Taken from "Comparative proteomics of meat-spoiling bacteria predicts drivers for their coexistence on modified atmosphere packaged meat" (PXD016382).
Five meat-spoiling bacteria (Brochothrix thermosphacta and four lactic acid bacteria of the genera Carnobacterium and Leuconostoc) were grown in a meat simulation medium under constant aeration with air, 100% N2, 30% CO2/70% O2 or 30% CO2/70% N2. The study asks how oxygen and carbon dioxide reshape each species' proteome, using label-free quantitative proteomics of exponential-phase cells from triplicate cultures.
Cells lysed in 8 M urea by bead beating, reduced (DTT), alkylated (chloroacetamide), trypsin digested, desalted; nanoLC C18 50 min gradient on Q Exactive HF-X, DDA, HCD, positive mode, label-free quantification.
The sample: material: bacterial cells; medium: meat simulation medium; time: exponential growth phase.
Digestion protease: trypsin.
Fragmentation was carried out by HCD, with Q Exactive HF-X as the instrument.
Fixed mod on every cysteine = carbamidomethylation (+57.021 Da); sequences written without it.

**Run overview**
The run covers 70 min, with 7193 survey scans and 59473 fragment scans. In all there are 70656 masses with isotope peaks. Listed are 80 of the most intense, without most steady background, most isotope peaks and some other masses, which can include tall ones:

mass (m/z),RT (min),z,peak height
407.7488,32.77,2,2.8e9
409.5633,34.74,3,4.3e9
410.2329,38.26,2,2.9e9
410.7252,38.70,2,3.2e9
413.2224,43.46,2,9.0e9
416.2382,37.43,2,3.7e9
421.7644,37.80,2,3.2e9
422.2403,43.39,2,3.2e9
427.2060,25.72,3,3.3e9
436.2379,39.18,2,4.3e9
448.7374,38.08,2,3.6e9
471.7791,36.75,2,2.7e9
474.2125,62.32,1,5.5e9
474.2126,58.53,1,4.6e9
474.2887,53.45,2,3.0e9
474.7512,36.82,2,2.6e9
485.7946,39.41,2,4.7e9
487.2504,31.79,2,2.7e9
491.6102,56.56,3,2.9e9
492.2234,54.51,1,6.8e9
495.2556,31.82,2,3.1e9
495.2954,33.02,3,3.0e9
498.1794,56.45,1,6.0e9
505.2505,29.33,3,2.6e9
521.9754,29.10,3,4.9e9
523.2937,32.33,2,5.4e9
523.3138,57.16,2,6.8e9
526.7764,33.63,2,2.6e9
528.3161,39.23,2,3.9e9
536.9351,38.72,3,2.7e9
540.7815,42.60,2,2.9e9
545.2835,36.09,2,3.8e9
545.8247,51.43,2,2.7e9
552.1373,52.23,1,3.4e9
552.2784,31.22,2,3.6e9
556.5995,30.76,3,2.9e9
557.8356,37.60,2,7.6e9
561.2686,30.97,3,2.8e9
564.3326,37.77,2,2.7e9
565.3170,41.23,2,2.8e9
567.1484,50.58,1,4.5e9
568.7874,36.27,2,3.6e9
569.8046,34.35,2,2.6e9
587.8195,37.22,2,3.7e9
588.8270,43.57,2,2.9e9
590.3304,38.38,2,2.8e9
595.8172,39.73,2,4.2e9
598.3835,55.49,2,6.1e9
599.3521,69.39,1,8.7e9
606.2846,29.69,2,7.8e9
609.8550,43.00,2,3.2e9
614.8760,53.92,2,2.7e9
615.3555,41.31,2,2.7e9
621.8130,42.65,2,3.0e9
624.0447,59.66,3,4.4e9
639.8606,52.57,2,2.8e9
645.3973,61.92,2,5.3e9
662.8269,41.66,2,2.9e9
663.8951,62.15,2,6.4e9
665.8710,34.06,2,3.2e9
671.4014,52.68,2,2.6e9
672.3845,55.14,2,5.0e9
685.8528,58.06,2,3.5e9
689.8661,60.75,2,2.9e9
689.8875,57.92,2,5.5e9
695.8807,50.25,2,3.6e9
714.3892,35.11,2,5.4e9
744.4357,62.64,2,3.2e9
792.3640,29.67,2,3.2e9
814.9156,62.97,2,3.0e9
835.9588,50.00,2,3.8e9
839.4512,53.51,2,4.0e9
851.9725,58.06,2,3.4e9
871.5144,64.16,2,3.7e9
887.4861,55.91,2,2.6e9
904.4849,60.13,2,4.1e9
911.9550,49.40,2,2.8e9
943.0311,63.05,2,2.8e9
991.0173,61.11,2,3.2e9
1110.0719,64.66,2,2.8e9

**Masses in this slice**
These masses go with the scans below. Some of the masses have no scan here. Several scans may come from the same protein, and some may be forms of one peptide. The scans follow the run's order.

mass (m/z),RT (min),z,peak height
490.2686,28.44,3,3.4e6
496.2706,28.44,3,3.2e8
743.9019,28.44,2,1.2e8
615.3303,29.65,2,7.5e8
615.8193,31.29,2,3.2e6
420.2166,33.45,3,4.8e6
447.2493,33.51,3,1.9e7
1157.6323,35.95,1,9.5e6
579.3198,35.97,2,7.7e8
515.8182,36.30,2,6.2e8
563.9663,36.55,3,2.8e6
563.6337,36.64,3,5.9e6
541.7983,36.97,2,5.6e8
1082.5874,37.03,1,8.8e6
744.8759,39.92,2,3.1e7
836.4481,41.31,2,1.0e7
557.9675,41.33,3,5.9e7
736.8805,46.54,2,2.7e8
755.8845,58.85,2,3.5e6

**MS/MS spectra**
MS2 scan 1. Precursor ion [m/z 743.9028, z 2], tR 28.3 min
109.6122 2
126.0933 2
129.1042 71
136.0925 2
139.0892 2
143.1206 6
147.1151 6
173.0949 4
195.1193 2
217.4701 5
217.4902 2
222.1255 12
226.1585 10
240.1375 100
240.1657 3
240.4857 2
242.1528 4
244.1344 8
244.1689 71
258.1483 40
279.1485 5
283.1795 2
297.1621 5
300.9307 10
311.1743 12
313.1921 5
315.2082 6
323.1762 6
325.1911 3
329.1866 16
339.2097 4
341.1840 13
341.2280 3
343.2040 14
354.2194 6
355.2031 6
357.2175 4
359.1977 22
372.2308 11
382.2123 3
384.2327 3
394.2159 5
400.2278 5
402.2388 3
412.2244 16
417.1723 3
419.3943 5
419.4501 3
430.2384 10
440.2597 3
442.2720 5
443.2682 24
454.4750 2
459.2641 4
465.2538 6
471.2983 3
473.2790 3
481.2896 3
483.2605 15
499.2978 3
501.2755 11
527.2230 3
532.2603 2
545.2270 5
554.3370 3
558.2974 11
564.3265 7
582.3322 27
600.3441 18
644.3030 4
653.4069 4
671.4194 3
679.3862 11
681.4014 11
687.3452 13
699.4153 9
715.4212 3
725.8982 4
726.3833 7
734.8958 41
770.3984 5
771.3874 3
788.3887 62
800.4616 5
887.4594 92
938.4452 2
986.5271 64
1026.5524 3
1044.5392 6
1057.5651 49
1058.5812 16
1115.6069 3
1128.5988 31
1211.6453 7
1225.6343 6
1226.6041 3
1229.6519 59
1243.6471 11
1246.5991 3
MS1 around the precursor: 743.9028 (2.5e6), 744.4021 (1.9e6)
Putative peptide: EKTAAVVTEDAQPK
Posterior probability: 99%
Could also be: -
Source protein: PTS system mannose-specific EIIAB component (CKN69_02930, A0A2R8A4Z0)
Ions assigned: y(1)-H2O+ (129.10), y(1)+ (147.12), internal-TA (173.09), y(2)-H2O+ (226.16), b(2)-H2O+ (240.14), internal-AAV (242.15), internal-TAA (244.13), y(2)+ (244.17), b(2)+ (258.15), internal-AQP (297.16), b(3)-H2O+ (341.18), internal-TAAV (343.20), y(3)-H2O+ (354.22), y(3)-NH3+ (355.20), b(3)+ (359.20), y(3)+ (372.23), a(4)+ (402.24), b(4)-H2O+ (412.22), b(4)+ (430.24), y(4)+ (443.27), b(9)++ (465.25), a(5)+ (473.28), b(5)-H2O+ (483.26), b(5)+ (501.28), y(5)+ (558.30), b(6)-H2O+ (582.33), b(6)+ (600.34), a(7)+ (671.42), y(13)++ (679.39), b(7)-H2O+ (681.40), y(6)+ (687.35), b(7)+ (699.42), prec-H2O++ (734.90), y(7)+ (788.39), b(8)+ (800.46), y(8)+ (887.46), y(9)+ (986.53), b(10)+ (1044.54), y(10)+ (1057.57), y(11)+ (1128.60), y(12)-H2O+ (1211.65), b(12)-H2O+ (1225.63), b(12)-NH3+ (1226.60), y(12)+ (1229.65), b(12)+ (1243.65)

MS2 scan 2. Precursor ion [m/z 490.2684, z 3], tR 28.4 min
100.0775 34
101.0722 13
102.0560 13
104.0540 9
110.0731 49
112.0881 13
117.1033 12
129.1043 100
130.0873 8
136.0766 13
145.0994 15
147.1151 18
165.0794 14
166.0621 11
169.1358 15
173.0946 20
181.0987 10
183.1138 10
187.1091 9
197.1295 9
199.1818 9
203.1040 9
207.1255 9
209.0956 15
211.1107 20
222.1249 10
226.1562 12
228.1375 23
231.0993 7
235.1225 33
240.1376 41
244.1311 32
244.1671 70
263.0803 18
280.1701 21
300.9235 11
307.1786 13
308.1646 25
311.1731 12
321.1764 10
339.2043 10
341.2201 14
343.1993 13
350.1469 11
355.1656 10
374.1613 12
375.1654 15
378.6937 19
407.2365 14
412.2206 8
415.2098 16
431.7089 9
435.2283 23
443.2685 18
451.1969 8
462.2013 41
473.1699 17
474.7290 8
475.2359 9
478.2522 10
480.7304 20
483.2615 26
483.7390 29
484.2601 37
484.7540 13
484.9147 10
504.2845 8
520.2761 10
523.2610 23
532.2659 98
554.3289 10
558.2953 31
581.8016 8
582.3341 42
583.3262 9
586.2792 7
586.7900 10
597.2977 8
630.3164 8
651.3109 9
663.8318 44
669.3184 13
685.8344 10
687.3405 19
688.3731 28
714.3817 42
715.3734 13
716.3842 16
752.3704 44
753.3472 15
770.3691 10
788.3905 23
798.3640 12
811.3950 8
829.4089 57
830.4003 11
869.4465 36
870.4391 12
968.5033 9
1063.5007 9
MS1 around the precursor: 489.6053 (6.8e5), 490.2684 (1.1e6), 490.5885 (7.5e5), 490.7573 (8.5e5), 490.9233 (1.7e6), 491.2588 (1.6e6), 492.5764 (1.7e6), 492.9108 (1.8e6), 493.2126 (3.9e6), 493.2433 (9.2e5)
Relative to scan 1, the neutral mass is about 18.01 Da lighter. The peaks in common include scan 1's y(1)+, y(2)+, y(4)+, y(5)+ and y(6)+. Shifted by that mass: scan 1's y(7)+ to 770.37, y(8)+ to 869.45, y(9)+ to 968.50.
Putative peptide: EKTAAVVT(-h2o)EDAQPK
Posterior probability: 55%
Could also be: EKTAAVVTE(-h2o)DAQPK (15%); E(-h2o)KTAAVVTEDAQPK (5%); other (25%)
Source protein: PTS system mannose-specific EIIAB component (CKN69_02930, A0A2R8A4Z0), if the peptide is right
Ions assigned (top candidate): immonium Q (101.07), a(1)+ (102.06), y(1)-H2O+ (129.10), y(1)-NH3+ (130.09), y(1)+ (147.12), y(2)-H2O+ (226.16), b(2)-H2O+ (240.14), internal-TAA (244.13), y(2)+ (244.17), internal-AAVV (341.22), internal-TAAV (343.20), b(4)-H2O+ (412.22), y(8)++ (435.23), y(4)+ (443.27), b(5)-H2O+ (483.26), prec-H2O+++ (484.26), y(9)++ (484.75), y(10)++ (520.28), y(5)+ (558.30), b(6)-H2O+ (582.33), b(6)-NH3+ (583.33), y(6)-H2O+ (669.32), y(6)+ (687.34), y(7)-H2O+ (752.37), y(7)-NH3+ (753.35), y(7)+ (770.37), y(8)+ (869.45), y(9)+ (968.50)

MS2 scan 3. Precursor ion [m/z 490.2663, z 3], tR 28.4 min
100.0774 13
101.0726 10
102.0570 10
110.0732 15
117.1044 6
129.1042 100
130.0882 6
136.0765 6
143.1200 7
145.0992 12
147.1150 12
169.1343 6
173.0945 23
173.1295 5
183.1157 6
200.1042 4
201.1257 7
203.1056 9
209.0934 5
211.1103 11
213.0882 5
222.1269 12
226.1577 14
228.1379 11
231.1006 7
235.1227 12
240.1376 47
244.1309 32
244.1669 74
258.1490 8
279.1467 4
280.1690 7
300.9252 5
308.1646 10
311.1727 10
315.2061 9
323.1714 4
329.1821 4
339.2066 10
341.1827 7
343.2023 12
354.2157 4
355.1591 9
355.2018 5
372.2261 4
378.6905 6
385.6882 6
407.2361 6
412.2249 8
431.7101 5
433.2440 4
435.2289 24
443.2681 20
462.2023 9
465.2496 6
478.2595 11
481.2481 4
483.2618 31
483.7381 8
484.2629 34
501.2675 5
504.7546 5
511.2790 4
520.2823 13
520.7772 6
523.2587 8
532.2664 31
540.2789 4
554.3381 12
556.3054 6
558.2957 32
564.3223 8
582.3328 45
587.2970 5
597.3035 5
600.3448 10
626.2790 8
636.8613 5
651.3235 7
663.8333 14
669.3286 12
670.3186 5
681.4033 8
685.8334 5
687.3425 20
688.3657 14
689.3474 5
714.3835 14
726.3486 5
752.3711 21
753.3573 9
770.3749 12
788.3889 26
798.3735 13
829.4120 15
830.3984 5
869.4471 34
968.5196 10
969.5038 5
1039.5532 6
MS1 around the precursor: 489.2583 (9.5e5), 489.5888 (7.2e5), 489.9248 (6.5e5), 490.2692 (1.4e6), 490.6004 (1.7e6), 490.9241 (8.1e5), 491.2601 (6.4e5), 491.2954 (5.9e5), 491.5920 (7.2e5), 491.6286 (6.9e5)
Putative peptide: no peptide assigned

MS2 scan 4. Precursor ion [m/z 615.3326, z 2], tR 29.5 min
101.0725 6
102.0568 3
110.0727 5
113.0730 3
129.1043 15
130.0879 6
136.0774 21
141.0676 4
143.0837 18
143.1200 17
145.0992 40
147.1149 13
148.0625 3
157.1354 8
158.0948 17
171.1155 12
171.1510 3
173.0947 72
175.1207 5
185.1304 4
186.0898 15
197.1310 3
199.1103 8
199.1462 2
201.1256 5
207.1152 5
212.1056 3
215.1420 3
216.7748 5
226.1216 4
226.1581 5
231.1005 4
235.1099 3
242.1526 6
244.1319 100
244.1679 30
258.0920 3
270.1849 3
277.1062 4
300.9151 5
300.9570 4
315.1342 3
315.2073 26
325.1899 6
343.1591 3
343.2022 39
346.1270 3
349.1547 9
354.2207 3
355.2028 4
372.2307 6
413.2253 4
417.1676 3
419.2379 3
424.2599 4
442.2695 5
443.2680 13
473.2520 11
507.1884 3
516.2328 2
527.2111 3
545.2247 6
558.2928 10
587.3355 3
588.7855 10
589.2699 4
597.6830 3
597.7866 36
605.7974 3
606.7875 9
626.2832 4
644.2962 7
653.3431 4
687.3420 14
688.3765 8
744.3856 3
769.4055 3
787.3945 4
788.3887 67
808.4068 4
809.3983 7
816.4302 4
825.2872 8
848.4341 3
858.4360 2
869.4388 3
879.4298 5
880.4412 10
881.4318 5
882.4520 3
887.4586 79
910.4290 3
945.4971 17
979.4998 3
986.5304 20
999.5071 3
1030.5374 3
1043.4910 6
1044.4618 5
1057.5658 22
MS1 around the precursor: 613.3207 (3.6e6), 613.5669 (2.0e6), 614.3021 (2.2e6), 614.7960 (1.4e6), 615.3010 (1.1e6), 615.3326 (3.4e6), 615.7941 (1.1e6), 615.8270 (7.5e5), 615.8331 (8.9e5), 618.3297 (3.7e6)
Compared with scan 1, this peptide measures about 257.14 Da lighter. Recurring here: that scan's y(3)+, y(4)+, y(5)+, y(6)+, y(7)+, y(8)+, y(9)+ and y(10)+. Shifted by that mass: that scan's b(4)+ to 173.09 (b(2)+ here), b(5)+ to 244.13 (b(3)+ here), b(6)+ to 343.20 (b(4)+ here), b(7)+ to 442.27 (b(5)+ here), b(10)+ to 787.39 (b(8)+ here).
Putative peptide: TAAVVTEDAQPK
Posterior probability: 99%
Could also be: -
Source protein: PTS system mannose-specific EIIAB component (CKN69_02930, A0A2R8A4Z0)
Ions assigned: immonium Q (101.07), immonium E (102.06), y(1)-H2O+ (129.10), y(1)-NH3+ (130.09), internal-AA (143.08), internal-AV-CO (143.12), a(2)+ (145.10), y(1)+ (147.11), internal-AV (171.12), internal-VV-CO (171.15), b(2)+ (173.09), internal-VV (199.15), internal-VT (201.13), b(3)-H2O+ (226.12), y(2)-H2O+ (226.16), internal-TE (231.10), internal-AAV (242.15), b(3)+ (244.13), y(2)+ (244.17), internal-AVV (270.18), internal-DAQ (315.13), a(4)+ (315.21), b(4)-H2O+ (325.19), b(4)+ (343.20), internal-TED (346.13), y(3)-H2O+ (354.22), y(3)-NH3+ (355.20), y(3)+ (372.23), internal-TEDA (417.17), b(5)-H2O+ (424.26), b(5)+ (442.27), y(4)+ (443.27), y(5)+ (558.29), y(6)+ (687.34), b(8)+ (787.39), y(7)+ (788.39), b(9)+ (858.44), y(8)-H2O+ (869.44), y(8)+ (887.46), y(9)+ (986.53), y(10)+ (1057.57)

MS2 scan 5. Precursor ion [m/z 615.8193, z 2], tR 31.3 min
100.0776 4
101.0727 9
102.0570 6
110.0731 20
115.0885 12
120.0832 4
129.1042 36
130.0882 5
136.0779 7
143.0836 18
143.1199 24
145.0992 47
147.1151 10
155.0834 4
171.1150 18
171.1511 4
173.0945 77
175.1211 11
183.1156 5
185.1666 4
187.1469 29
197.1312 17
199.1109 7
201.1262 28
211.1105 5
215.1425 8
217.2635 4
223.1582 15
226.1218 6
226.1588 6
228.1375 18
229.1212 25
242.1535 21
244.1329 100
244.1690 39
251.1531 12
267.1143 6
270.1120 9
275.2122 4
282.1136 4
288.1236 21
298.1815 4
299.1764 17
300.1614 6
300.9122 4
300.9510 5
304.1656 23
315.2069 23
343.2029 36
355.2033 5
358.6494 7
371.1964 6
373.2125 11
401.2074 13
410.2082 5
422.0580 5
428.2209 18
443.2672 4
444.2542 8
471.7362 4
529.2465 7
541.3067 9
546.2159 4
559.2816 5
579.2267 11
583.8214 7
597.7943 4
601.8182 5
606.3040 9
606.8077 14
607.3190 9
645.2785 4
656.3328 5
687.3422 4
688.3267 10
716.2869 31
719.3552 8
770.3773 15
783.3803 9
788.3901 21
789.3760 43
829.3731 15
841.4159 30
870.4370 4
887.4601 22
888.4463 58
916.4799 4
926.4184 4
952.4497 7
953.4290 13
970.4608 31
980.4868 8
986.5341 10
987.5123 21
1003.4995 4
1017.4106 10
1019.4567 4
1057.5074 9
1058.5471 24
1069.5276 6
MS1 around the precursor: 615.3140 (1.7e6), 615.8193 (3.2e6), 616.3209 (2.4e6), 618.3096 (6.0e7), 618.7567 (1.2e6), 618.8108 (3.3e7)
Relative to scan 4, this peptide measures about 0.97 Da heavier. Shared peaks include that scan's b(2)+, b(3)+, b(4)+, y(1)+ and y(2)+. Shifted by that mass: scan 4's y(3)+ to 373.21, y(6)+ to 688.33, y(7)+ to 789.38, y(8)+ to 888.45, y(9)+ to 987.51.
Putative peptide: TAAVVTEDAQ(deam)PK
Posterior probability: 99%
Could also be: -
Source protein: PTS system mannose-specific EIIAB component (CKN69_02930, A0A2R8A4Z0)
Ions assigned: immonium E (102.06), y(1)-H2O+ (129.10), y(1)-NH3+ (130.09), a(2)+ (145.10), y(1)+ (147.12), b(2)-H2O+ (155.08), b(2)+ (173.09), b(3)-H2O+ (226.12), y(2)-H2O+ (226.16), internal-AAV (242.15), b(3)+ (244.13), y(2)+ (244.17), a(4)+ (315.21), b(4)+ (343.20), y(3)-H2O+ (355.20), y(3)+ (373.21), y(4)+ (444.25), y(5)+ (559.28), y(6)+ (688.33), y(7)+ (789.38), y(8)-H2O+ (870.44), y(8)+ (888.45), b(10)-NH3+ (970.46), y(9)+ (987.51), y(10)+ (1058.55)

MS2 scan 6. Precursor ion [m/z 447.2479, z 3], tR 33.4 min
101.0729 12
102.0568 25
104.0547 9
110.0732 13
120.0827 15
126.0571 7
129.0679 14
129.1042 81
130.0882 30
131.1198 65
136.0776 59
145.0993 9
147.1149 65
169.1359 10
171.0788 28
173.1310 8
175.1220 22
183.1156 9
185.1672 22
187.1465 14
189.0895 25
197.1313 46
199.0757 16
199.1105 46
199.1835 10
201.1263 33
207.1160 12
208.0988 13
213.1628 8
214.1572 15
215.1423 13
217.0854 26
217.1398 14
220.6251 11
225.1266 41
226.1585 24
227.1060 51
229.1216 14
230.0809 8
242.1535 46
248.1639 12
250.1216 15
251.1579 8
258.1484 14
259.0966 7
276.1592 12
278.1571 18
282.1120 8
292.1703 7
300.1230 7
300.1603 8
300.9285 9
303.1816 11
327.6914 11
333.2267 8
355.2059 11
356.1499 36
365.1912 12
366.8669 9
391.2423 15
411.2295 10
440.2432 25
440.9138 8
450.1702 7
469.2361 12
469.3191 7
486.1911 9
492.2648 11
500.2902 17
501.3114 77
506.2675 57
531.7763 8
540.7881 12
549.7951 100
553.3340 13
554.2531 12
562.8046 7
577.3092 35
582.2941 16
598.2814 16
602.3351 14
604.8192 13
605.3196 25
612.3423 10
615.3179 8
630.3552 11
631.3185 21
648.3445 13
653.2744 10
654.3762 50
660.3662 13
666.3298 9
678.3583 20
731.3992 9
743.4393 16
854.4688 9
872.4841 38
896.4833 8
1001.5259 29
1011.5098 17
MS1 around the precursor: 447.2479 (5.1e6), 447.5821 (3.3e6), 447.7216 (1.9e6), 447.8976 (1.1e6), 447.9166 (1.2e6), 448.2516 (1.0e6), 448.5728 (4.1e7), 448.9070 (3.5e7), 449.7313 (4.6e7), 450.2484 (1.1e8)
Putative peptide: IQPEELEPKEK
Posterior probability: 99%
Could also be: -
Source protein: PTS system mannose-specific EIIAB component (CKN69_02930, A0A2R8A4Z0)
Ions assigned: immonium Q (101.07), immonium E (102.06), y(1)-H2O+ (129.10), y(1)-NH3+ (130.09), y(1)+ (147.11), a(2)+ (214.16), b(2)-NH3+ (225.13), b(2)+ (242.15), y(4)++ (251.16), y(2)-H2O+ (258.15), y(2)+ (276.16), internal-PEE (356.15), y(9)+++ (366.87), internal-PEEL (469.24), y(8)-H2O++ (492.26), y(4)+ (501.31), y(9)-H2O++ (540.79), y(9)++ (549.80), internal-PEELE (598.28), y(10)-H2O++ (604.82), y(5)-H2O+ (612.34), y(5)+ (630.36), y(6)+ (743.44), y(7)-H2O+ (854.47), y(7)+ (872.48), y(8)+ (1001.53)
Probably mixed in: ESTADLMK, 2+, precursor 447.72. Ions: b(2)+ (217.09), y(2)+ (278.16), y(3)+ (391.24), y(4)+ (506.27), y(5)+ (577.31), y(6)+ (678.36)

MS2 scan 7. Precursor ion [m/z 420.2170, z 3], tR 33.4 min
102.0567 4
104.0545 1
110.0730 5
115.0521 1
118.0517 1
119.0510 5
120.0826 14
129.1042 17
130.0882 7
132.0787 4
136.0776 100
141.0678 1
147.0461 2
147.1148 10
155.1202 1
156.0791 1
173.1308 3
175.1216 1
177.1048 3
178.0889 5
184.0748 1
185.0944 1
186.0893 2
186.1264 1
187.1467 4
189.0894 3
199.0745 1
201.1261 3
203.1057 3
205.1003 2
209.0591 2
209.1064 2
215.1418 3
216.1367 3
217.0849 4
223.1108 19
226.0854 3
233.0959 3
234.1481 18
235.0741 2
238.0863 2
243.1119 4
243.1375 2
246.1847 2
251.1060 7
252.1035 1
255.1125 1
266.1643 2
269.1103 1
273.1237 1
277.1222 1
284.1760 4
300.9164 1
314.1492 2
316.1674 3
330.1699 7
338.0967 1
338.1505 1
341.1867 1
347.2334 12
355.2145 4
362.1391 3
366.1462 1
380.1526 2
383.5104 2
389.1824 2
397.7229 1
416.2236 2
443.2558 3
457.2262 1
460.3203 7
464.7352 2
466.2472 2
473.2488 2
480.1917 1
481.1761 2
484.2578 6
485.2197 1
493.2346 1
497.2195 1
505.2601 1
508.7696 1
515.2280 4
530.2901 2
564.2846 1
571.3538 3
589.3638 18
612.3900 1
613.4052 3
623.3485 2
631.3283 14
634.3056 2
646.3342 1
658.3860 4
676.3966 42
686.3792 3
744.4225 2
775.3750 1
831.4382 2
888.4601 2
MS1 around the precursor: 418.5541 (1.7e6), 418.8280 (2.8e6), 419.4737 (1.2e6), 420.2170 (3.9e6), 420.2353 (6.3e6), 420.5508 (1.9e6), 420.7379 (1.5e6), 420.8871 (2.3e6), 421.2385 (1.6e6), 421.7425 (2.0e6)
Putative peptide: NQANSLFEAHK
Posterior probability: 99%
Could also be: -
Source protein: PTS system mannose-specific EIIAB component (CKN69_02930, A0A2R8A4Z0)
Ions assigned: immonium E (102.06), immonium H (110.07), immonium F (120.08), y(1)-H2O+ (129.10), y(1)-NH3+ (130.09), y(1)+ (147.11), b(2)-NH3+ (226.09), b(2)+ (243.11), y(2)-H2O+ (266.16), y(2)+ (284.18), b(3)+ (314.15), y(5)++ (316.17), y(3)+ (355.21), y(7)++ (416.22), y(8)-NH3++ (464.74), y(4)-H2O+ (466.25), y(8)++ (473.25), y(4)+ (484.26), b(5)-H2O+ (497.22), y(9)++ (508.77), b(5)+ (515.23), y(10)-NH3++ (564.28), y(5)+ (631.33), b(7)+ (775.38), y(7)+ (831.44)

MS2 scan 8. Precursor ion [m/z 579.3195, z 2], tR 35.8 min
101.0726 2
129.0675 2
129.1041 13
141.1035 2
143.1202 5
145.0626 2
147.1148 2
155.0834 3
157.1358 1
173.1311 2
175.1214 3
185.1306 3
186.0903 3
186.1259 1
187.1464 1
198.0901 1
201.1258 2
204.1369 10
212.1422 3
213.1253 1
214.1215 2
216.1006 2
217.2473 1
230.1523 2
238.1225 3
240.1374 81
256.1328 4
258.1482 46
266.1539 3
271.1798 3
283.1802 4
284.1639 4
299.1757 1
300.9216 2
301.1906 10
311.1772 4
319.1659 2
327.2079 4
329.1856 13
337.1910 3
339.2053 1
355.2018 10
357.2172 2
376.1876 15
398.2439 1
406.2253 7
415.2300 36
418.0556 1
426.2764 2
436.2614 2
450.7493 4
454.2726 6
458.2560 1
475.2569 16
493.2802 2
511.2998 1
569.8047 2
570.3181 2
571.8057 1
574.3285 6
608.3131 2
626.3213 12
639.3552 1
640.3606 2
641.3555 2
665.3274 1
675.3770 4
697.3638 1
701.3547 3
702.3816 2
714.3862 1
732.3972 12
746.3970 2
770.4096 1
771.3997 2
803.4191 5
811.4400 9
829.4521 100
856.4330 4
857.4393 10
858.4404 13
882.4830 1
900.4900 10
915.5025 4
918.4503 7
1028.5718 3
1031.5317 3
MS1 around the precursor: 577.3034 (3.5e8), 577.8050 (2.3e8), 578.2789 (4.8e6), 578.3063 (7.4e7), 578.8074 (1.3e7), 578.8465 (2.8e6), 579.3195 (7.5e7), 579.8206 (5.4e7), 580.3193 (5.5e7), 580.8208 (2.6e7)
Putative peptide: GSLAPGTVVGDGK
Posterior probability: 99%
Could also be: -
Source protein: PTS system mannose-specific EIIAB component (CKN69_02930, A0A2R8A4Z0)
Ions assigned: y(1)-H2O+ (129.10), b(2)+ (145.06), y(1)+ (147.11), internal-PG (155.08), internal-LA-CO (157.14), internal-SL-CO (173.13), internal-LA (185.13), y(2)-H2O+ (186.13), internal-SL (201.13), y(2)+ (204.14), a(3)+ (230.15), internal-PGT-H2O (238.12), b(3)-H2O+ (240.14), internal-PGT (256.13), b(3)+ (258.15), a(4)+ (301.19), b(4)-H2O+ (311.18), y(3)+ (319.17), b(4)+ (329.19), internal-LAPG (339.21), internal-PGTV (355.20), internal-GTVV (357.22), y(4)+ (376.19), y(9)-H2O++ (406.23), y(9)++ (415.23), y(10)++ (450.75), internal-PGTVV (454.27), y(5)+ (475.26), prec-H2O++ (570.32), y(6)+ (574.33), y(7)+ (675.38), y(8)-H2O+ (714.39), y(8)+ (732.40), y(9)-H2O+ (811.44), y(9)+ (829.45), y(10)-H2O+ (882.48), y(10)+ (900.49)

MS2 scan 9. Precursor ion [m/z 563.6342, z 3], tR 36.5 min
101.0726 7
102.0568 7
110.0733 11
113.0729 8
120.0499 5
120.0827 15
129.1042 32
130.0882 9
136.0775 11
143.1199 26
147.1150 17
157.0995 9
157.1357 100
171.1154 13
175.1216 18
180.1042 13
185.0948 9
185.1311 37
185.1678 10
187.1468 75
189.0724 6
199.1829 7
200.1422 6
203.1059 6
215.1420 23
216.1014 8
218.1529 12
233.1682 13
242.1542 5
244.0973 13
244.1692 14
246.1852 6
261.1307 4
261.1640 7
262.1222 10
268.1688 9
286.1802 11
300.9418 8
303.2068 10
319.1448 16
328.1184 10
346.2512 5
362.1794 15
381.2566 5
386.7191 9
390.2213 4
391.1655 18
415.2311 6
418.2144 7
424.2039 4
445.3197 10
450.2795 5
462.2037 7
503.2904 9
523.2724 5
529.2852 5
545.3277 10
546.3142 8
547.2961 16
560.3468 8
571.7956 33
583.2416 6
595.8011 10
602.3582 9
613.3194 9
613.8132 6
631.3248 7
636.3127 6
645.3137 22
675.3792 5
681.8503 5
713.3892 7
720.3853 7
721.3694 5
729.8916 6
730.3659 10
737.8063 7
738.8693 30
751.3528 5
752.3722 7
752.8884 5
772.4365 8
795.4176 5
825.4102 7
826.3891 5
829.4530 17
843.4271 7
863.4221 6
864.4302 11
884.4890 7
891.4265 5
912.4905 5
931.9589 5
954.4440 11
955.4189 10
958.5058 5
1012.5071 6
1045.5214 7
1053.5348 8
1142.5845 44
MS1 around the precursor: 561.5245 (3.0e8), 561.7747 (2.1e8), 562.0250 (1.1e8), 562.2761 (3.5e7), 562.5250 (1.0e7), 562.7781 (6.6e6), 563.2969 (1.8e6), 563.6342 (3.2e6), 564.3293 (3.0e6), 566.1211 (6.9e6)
Putative peptide: AITLM(ox)PSEGPDDVKAK with an M+1 precursor
Posterior probability: 99%
Could also be: -
Source protein: PTS system mannose-specific EIIAB component (CKN69_02930, A0A2R8A4Z0)
Ions assigned: immonium E (102.06), y(1)-H2O+ (129.10), y(1)-NH3+ (130.09), y(1)+ (147.12), a(2)+ (157.14), b(2)+ (185.13), y(2)-H2O+ (200.14), y(2)+ (218.15), b(3)-H2O+ (268.17), b(3)+ (286.18), internal-PDD (328.12), y(3)+ (346.25), internal-TLM(ox) (362.18), b(4)-H2O+ (381.26), y(7)++ (386.72), y(8)++ (415.23), y(4)+ (445.32), y(10)++ (523.27), y(5)+ (560.35), y(11)++ (571.80), internal-PSEGPD (583.24), y(12)-CH4SO++ (613.32), y(12)-H2O++ (636.31), y(12)++ (645.31), y(6)+ (675.38), y(7)+ (772.44), y(8)+ (829.45), y(9)+ (958.51), y(10)+ (1045.52), y(11)+ (1142.58)

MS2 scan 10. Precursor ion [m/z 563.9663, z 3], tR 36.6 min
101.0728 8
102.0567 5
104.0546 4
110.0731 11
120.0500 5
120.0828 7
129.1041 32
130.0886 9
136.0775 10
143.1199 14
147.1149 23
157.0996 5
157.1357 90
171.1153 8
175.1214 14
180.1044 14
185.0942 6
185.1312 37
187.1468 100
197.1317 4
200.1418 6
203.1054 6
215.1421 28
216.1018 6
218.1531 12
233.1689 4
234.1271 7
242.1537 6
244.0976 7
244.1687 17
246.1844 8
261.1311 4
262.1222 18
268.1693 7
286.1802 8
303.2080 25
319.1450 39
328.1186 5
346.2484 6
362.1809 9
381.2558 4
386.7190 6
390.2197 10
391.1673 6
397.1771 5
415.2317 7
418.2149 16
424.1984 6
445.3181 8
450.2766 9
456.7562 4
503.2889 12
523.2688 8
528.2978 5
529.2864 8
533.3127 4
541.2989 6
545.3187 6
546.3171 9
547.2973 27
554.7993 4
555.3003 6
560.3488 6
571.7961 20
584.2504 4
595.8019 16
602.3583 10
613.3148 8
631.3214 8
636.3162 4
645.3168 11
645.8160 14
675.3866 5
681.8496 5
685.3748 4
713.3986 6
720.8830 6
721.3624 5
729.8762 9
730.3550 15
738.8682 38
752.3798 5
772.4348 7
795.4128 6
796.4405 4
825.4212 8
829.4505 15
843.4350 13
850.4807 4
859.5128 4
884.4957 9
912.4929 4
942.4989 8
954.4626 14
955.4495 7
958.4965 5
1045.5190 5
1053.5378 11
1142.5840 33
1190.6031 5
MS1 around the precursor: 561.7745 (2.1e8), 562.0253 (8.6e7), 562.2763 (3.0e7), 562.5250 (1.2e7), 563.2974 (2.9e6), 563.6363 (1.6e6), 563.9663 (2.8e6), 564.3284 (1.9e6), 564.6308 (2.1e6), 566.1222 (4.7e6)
Putative peptide: AITLM(ox)PSEGPDDVKAK with an M+2 precursor
Posterior probability: 99%
Could also be: -
Source protein: PTS system mannose-specific EIIAB component (CKN69_02930, A0A2R8A4Z0)
Ions assigned: immonium E (102.06), immonium M (104.05), y(1)-H2O+ (129.10), y(1)-NH3+ (130.09), y(1)+ (147.11), a(2)+ (157.14), b(2)+ (185.13), y(2)-H2O+ (200.14), y(2)+ (218.15), b(3)-H2O+ (268.17), b(3)+ (286.18), internal-PDD (328.12), y(3)+ (346.25), internal-TLM(ox) (362.18), b(4)-H2O+ (381.26), y(7)++ (386.72), y(8)++ (415.23), y(4)+ (445.32), y(10)++ (523.27), b(5)-H2O+ (528.30), y(5)+ (560.35), y(11)++ (571.80), y(12)-CH4SO++ (613.31), y(12)++ (645.32), y(12)++ iso1 (645.82), y(14)++ (752.38), y(7)+ (772.43), y(8)+ (829.45), y(9)+ (958.50), y(11)+ (1142.58)

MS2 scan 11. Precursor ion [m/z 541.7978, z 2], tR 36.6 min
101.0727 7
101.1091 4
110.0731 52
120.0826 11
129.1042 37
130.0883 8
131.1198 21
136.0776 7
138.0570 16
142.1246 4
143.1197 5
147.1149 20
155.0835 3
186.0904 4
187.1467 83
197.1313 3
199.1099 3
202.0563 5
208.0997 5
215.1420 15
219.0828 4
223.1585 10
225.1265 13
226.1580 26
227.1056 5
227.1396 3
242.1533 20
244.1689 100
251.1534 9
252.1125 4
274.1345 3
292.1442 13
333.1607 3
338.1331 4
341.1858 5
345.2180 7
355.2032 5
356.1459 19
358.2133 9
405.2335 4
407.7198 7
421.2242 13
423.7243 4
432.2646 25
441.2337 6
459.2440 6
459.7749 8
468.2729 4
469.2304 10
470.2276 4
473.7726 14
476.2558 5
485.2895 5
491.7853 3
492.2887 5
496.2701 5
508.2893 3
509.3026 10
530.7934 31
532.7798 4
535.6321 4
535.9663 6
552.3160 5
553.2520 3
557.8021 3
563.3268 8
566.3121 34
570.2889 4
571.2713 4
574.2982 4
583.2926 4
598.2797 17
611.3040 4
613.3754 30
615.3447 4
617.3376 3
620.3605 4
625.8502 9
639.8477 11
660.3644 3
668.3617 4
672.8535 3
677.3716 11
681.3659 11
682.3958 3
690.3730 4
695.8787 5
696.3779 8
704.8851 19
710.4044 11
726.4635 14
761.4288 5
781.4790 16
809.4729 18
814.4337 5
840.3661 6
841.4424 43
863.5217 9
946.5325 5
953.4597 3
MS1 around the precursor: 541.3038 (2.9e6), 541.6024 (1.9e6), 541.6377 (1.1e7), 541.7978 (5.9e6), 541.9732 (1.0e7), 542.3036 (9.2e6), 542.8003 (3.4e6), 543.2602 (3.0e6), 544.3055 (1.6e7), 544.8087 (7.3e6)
Compared with scan 6, the neutral mass is about 257.14 Da lighter. The peaks in common include that scan's b(2)+ and y(1)+. Shifted by that mass, divided by the ion's charge: scan 6's y(4)+ to 244.17 (y(2)+ here), y(7)+ to 615.34 (y(5)+ here), y(9)++ to 421.22 (y(7)++ here).
Putative peptide: IQPEELEPK
Posterior probability: 98%
Could also be: -
Source protein: PTS system mannose-specific EIIAB component (CKN69_02930, A0A2R8A4Z0)
Ions assigned: immonium Q (101.07), immonium K (101.11), y(1)-H2O+ (129.10), y(1)-NH3+ (130.09), y(1)+ (147.11), b(2)-NH3+ (225.13), y(2)-H2O+ (226.16), y(2)-NH3+ (227.14), b(2)+ (242.15), y(2)+ (244.17), y(3)-H2O+ (355.20), y(7)++ (421.22), internal-PEELE (598.28), y(5)+ (615.34), y(7)+ (841.44)

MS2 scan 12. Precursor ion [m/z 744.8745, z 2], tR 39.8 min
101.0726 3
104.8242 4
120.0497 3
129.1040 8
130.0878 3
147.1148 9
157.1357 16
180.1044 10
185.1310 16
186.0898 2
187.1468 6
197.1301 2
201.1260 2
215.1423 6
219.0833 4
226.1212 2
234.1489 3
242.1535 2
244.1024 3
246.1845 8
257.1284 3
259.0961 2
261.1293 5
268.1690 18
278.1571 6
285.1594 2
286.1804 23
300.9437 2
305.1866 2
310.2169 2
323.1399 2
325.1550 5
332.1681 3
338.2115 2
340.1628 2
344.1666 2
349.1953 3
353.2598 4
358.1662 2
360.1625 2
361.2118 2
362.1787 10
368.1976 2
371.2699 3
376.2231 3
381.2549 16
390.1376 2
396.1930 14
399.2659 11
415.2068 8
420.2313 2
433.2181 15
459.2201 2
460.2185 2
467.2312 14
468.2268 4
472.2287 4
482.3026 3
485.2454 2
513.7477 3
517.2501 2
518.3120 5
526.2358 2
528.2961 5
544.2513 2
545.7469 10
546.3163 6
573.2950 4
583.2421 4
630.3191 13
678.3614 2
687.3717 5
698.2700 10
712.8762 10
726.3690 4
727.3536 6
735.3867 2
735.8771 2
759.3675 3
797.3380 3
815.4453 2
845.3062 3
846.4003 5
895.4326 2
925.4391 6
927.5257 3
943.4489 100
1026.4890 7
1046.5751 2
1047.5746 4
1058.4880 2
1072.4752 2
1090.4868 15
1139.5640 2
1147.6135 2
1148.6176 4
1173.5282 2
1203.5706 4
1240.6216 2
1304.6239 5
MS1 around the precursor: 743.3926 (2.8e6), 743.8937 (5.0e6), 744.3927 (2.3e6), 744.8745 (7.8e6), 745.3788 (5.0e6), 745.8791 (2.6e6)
Putative peptide: AITLM(ox)PSEGPDDVK
Posterior probability: 99%
Could also be: -
Source protein: PTS system mannose-specific EIIAB component (CKN69_02930, A0A2R8A4Z0)
Ions assigned: y(1)-H2O+ (129.10), y(1)-NH3+ (130.09), y(1)+ (147.11), a(2)+ (157.14), b(2)+ (185.13), internal-IT-CO (187.15), internal-IT-H2O (197.13), internal-IT (215.14), y(2)+ (246.18), internal-LM(ox) (261.13), b(3)-H2O+ (268.17), b(3)+ (286.18), internal-TLM(ox)-H2O (344.17), y(3)+ (361.21), internal-TLM(ox) (362.18), a(4)+ (371.27), b(4)-H2O+ (381.25), b(4)+ (399.27), y(9)++ (472.23), b(5)-CH4SO+ (482.30), y(10)-CH4SO++ (513.75), b(5)-H2O+ (528.30), y(10)++ (545.75), y(5)+ (573.30), internal-PSEGPD (583.24), y(6)+ (630.32), prec-CH4SO++ (712.88), prec-H2O++ (735.88), y(7)+ (759.37), y(8)+ (846.40), y(9)-H2O+ (925.44), y(9)+ (943.45), y(10)-CH4SO+ (1026.49), y(10)-H2O+ (1072.48), y(10)+ (1090.49), y(11)+ (1203.57), y(12)-CH4SO+ (1240.62), y(12)+ (1304.62)

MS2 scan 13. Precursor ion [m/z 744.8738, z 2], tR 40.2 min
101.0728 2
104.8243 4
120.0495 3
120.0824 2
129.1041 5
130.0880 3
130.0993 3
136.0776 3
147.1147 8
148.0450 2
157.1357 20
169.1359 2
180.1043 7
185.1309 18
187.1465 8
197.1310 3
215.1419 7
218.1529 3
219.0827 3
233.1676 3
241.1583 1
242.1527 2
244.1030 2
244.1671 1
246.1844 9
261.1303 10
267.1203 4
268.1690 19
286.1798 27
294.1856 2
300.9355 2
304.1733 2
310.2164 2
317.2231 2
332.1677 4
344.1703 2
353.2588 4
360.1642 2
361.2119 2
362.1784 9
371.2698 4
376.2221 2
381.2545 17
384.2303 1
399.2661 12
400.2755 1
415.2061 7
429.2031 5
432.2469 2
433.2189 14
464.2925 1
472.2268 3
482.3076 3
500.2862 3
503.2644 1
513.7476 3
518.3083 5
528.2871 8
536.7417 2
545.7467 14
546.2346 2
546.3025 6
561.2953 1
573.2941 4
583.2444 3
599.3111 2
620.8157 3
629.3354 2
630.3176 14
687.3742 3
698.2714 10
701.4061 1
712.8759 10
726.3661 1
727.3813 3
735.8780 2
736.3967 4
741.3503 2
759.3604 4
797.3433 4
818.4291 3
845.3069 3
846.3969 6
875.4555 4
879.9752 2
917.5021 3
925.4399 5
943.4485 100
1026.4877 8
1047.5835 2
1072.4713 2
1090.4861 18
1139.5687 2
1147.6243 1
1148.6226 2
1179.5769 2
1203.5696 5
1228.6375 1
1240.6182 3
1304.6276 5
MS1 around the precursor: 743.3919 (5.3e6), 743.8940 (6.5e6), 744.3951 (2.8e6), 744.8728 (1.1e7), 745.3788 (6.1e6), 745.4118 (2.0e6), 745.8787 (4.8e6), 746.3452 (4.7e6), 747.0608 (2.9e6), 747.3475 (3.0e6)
Same precursor as scan 12 and at about the same time. Shared peaks include that scan's y(7)+, y(8)+, y(9)+, y(9)++, y(10)+, y(10)++, y(11)+ and y(12)+.
Putative peptide: AITLM(ox)PSEGPDDVK
Posterior probability: 99%
Could also be: -
Source protein: PTS system mannose-specific EIIAB component (CKN69_02930, A0A2R8A4Z0)
Ions assigned: y(1)-H2O+ (129.10), y(1)-NH3+ (130.09), y(1)+ (147.11), a(2)+ (157.14), b(2)+ (185.13), internal-IT-CO (187.15), internal-IT-H2O (197.13), internal-IT (215.14), y(2)+ (246.18), internal-LM(ox) (261.13), b(3)-H2O+ (268.17), b(3)+ (286.18), internal-TLM(ox)-H2O (344.17), y(3)+ (361.21), internal-TLM(ox) (362.18), a(4)+ (371.27), b(4)-H2O+ (381.25), b(4)+ (399.27), y(9)++ (472.23), y(10)-CH4SO++ (513.75), a(5)+ (518.31), b(5)-H2O+ (528.29), y(10)-H2O++ (536.74), y(10)++ (545.75), b(5)+ (546.30), y(5)+ (573.29), internal-PSEGPD (583.24), y(6)+ (630.32), prec-CH4SO++ (712.88), y(7)-H2O+ (741.35), y(7)+ (759.36), y(8)+ (846.40), y(9)-H2O+ (925.44), y(9)+ (943.45), y(10)-CH4SO+ (1026.49), y(10)-H2O+ (1072.47), y(10)+ (1090.49), y(11)-CH4SO+ (1139.57), y(11)+ (1203.57), y(12)-CH4SO+ (1240.62), y(12)+ (1304.63)

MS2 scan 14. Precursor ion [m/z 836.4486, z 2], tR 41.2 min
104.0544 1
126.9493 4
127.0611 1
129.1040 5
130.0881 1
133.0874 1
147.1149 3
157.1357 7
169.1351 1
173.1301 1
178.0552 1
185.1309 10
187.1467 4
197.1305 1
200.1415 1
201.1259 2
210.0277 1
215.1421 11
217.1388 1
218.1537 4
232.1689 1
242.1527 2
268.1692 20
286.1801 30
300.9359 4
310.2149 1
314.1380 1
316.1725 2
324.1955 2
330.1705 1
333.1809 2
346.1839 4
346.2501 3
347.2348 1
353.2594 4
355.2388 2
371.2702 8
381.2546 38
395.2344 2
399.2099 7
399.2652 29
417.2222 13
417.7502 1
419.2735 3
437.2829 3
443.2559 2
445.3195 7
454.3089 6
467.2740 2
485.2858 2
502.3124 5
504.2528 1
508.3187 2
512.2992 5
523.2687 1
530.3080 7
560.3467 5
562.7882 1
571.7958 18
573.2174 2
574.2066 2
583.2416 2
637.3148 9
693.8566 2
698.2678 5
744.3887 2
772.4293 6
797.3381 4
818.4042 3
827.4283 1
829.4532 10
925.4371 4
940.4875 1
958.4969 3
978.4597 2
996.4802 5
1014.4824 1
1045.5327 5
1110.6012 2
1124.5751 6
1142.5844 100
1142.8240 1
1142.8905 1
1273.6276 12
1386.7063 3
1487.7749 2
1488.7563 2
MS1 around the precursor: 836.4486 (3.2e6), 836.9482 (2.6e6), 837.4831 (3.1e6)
Compared with scan 12, the neutral mass is about 183.15 Da heavier. Shared peaks include scan 12's b(2)+, b(3)+, b(4)+ and y(1)+. Shifted by that mass, divided by the ion's charge: scan 12's y(10)+ to 1273.63 (y(12)+ here), y(10)++ to 637.31 (y(12)++ here), y(11)+ to 1386.71 (y(13)+ here).
Putative peptide: AITLMPSEGPDDVKAK
Posterior probability: 99%
Could also be: -
Source protein: PTS system mannose-specific EIIAB component (CKN69_02930, A0A2R8A4Z0)
Ions assigned: immonium M (104.05), y(1)-H2O+ (129.10), y(1)-NH3+ (130.09), y(1)+ (147.11), a(2)+ (157.14), b(2)+ (185.13), internal-IT-CO (187.15), internal-IT-H2O (197.13), y(2)-H2O+ (200.14), y(2)-NH3+ (201.13), internal-IT (215.14), y(2)+ (218.15), b(3)-H2O+ (268.17), b(3)+ (286.18), internal-PSE (314.14), internal-TLM (346.18), y(3)+ (346.25), a(4)+ (371.27), b(4)-H2O+ (381.25), b(4)+ (399.27), y(4)+ (445.32), a(5)+ (502.31), b(5)-H2O+ (512.30), y(10)++ (523.27), b(5)+ (530.31), y(5)+ (560.35), y(11)-H2O++ (562.79), y(11)++ (571.80), internal-PSEGPD (583.24), y(12)++ (637.31), y(13)++ (693.86), y(14)++ (744.39), y(7)+ (772.43), y(8)+ (829.45), y(9)-H2O+ (940.49), y(9)+ (958.50), y(10)+ (1045.53), y(11)-H2O+ (1124.58), y(11)+ (1142.58), y(12)+ (1273.63), y(13)+ (1386.71)

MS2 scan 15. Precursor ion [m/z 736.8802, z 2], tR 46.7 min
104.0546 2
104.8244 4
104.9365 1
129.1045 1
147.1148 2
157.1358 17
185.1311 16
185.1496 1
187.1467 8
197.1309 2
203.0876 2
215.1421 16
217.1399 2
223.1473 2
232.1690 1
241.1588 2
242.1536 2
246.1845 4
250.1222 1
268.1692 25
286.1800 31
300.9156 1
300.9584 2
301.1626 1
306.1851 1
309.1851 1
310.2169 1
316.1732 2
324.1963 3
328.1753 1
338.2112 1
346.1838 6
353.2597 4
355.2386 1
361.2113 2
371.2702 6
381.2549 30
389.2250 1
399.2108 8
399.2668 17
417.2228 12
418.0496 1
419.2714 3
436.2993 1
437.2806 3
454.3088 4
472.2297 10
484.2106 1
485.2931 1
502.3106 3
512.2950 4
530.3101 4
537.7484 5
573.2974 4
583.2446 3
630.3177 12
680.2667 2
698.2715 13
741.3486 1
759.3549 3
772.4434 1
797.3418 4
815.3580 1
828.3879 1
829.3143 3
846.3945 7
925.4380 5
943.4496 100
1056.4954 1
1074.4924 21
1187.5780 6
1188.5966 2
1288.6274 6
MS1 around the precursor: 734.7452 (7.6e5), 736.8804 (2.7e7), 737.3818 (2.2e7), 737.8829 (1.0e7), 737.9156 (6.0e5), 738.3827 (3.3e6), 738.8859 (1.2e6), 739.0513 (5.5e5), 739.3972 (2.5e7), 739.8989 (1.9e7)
Relative to scan 13, the neutral mass is about 15.99 Da lighter. Shared peaks include scan 13's y(2)+, y(3)+, y(5)+, y(6)+, y(7)+, y(8)+, y(9)+ and y(9)++. Shifted by that mass, divided by the ion's charge: scan 13's b(5)+ to 530.31, y(10)+ to 1074.49, y(10)++ to 537.75, y(11)+ to 1187.58, y(12)+ to 1288.63.
Putative peptide: AITLMPSEGPDDVK
Posterior probability: 99%
Could also be: -
Source protein: PTS system mannose-specific EIIAB component (CKN69_02930, A0A2R8A4Z0)
Ions assigned: immonium M (104.05), y(1)-H2O+ (129.10), y(1)+ (147.11), a(2)+ (157.14), b(2)+ (185.13), internal-IT-CO (187.15), internal-IT-H2O (197.13), internal-IT (215.14), y(2)+ (246.18), b(3)-H2O+ (268.17), b(3)+ (286.18), internal-TLM-H2O (328.18), internal-TLM (346.18), y(3)+ (361.21), a(4)+ (371.27), b(4)-H2O+ (381.25), b(4)+ (399.27), y(9)++ (472.23), a(5)+ (502.31), b(5)-H2O+ (512.30), b(5)+ (530.31), y(10)++ (537.75), y(5)+ (573.30), internal-PSEGPD (583.24), y(6)+ (630.32), y(7)-H2O+ (741.35), y(7)+ (759.35), y(8)-H2O+ (828.39), y(8)+ (846.39), y(9)-H2O+ (925.44), y(9)+ (943.45), y(10)+ (1074.49), y(11)+ (1187.58), y(12)+ (1288.63)

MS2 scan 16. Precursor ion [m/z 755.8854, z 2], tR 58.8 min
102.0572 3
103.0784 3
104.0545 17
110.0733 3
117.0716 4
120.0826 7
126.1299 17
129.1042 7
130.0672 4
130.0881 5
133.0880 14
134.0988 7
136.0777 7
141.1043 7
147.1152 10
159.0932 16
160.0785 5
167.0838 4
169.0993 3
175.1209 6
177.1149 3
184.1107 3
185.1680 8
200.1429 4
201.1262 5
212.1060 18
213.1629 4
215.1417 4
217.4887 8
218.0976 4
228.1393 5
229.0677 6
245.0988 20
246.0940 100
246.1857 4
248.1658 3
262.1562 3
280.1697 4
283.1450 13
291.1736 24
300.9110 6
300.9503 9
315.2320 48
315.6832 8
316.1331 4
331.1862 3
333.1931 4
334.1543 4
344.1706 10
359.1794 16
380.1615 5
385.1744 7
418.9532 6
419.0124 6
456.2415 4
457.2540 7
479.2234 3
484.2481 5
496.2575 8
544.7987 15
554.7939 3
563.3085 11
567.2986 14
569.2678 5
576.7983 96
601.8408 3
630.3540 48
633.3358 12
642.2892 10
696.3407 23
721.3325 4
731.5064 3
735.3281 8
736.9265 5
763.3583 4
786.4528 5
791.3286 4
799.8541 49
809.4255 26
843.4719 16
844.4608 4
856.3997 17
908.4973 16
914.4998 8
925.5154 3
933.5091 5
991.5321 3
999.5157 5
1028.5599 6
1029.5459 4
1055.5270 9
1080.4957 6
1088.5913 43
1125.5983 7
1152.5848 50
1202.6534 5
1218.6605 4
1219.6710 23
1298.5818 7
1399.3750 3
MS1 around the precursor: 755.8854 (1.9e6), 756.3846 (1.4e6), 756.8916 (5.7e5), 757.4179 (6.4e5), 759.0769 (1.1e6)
Putative peptide: MNLPM(ox)VIEAYASR
Posterior probability: 99%
Could also be: -
Source protein: PTS system mannose-specific EIIAB component (CKN69_02930, A0A2R8A4Z0)
Ions assigned: immonium E (102.06), immonium M (104.05), immonium Y (136.08), y(1)+ (175.12), a(2)+ (218.10), b(2)-NH3+ (229.07), b(2)+ (246.09), y(2)+ (262.16), a(3)+ (331.19), y(3)+ (333.19), internal-PM(ox)V (344.17), b(3)+ (359.18), internal-LPM(ox)V (457.25), y(4)+ (496.26), y(10)-CH4SO++ (544.80), y(5)+ (567.30), y(10)++ (576.80), y(11)++ (633.34), y(6)+ (696.34), y(7)+ (809.43), y(8)+ (908.50), y(9)-CH4SO+ (991.53), y(9)+ (1055.53), y(10)-CH4SO+ (1088.59), y(10)+ (1152.58)

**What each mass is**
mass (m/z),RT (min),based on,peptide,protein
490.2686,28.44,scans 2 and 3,EKTAAVVT(-h2o)EDAQPK (uncertain),"PTS system mannose-specific EIIAB component (A0A2R8A4Z0), if the peptide is right"
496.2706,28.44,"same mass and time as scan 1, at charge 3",EKTAAVVTEDAQPK,PTS system mannose-specific EIIAB component (A0A2R8A4Z0)
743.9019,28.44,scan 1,EKTAAVVTEDAQPK,PTS system mannose-specific EIIAB component (A0A2R8A4Z0)
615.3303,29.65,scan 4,TAAVVTEDAQPK,PTS system mannose-specific EIIAB component (A0A2R8A4Z0)
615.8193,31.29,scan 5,TAAVVTEDAQ(deam)PK,PTS system mannose-specific EIIAB component (A0A2R8A4Z0)
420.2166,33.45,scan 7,NQANSLFEAHK,PTS system mannose-specific EIIAB component (A0A2R8A4Z0)
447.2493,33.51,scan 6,IQPEELEPKEK,PTS system mannose-specific EIIAB component (A0A2R8A4Z0)
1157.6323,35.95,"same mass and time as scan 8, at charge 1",GSLAPGTVVGDGK,PTS system mannose-specific EIIAB component (A0A2R8A4Z0)
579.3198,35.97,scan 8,GSLAPGTVVGDGK,PTS system mannose-specific EIIAB component (A0A2R8A4Z0)
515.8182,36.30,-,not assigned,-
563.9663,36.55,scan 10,AITLM(ox)PSEGPDDVKAK with an M+2 precursor,PTS system mannose-specific EIIAB component (A0A2R8A4Z0)
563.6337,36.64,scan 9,AITLM(ox)PSEGPDDVKAK with an M+1 precursor,PTS system mannose-specific EIIAB component (A0A2R8A4Z0)
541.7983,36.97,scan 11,IQPEELEPK,PTS system mannose-specific EIIAB component (A0A2R8A4Z0)
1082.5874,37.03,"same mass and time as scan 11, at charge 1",IQPEELEPK,PTS system mannose-specific EIIAB component (A0A2R8A4Z0)
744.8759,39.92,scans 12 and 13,AITLM(ox)PSEGPDDVK,PTS system mannose-specific EIIAB component (A0A2R8A4Z0)
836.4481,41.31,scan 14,AITLMPSEGPDDVKAK,PTS system mannose-specific EIIAB component (A0A2R8A4Z0)
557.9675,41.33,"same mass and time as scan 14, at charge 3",AITLMPSEGPDDVKAK,PTS system mannose-specific EIIAB component (A0A2R8A4Z0)
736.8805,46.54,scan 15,AITLMPSEGPDDVK,PTS system mannose-specific EIIAB component (A0A2R8A4Z0)
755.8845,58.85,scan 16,MNLPM(ox)VIEAYASR,PTS system mannose-specific EIIAB component (A0A2R8A4Z0)

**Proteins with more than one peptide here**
- Scans 1, 4, 5, 6, 7, 8, 9, 10, 11, 12, 13, 14, 15 and 16: 9 peptides of PTS system mannose-specific EIIAB component (CKN69_02930, A0A2R8A4Z0). These scans cover residues 32-47, 74-84, 93-105 and 128-163 of its 331 residues. Scan 2 may belong here too.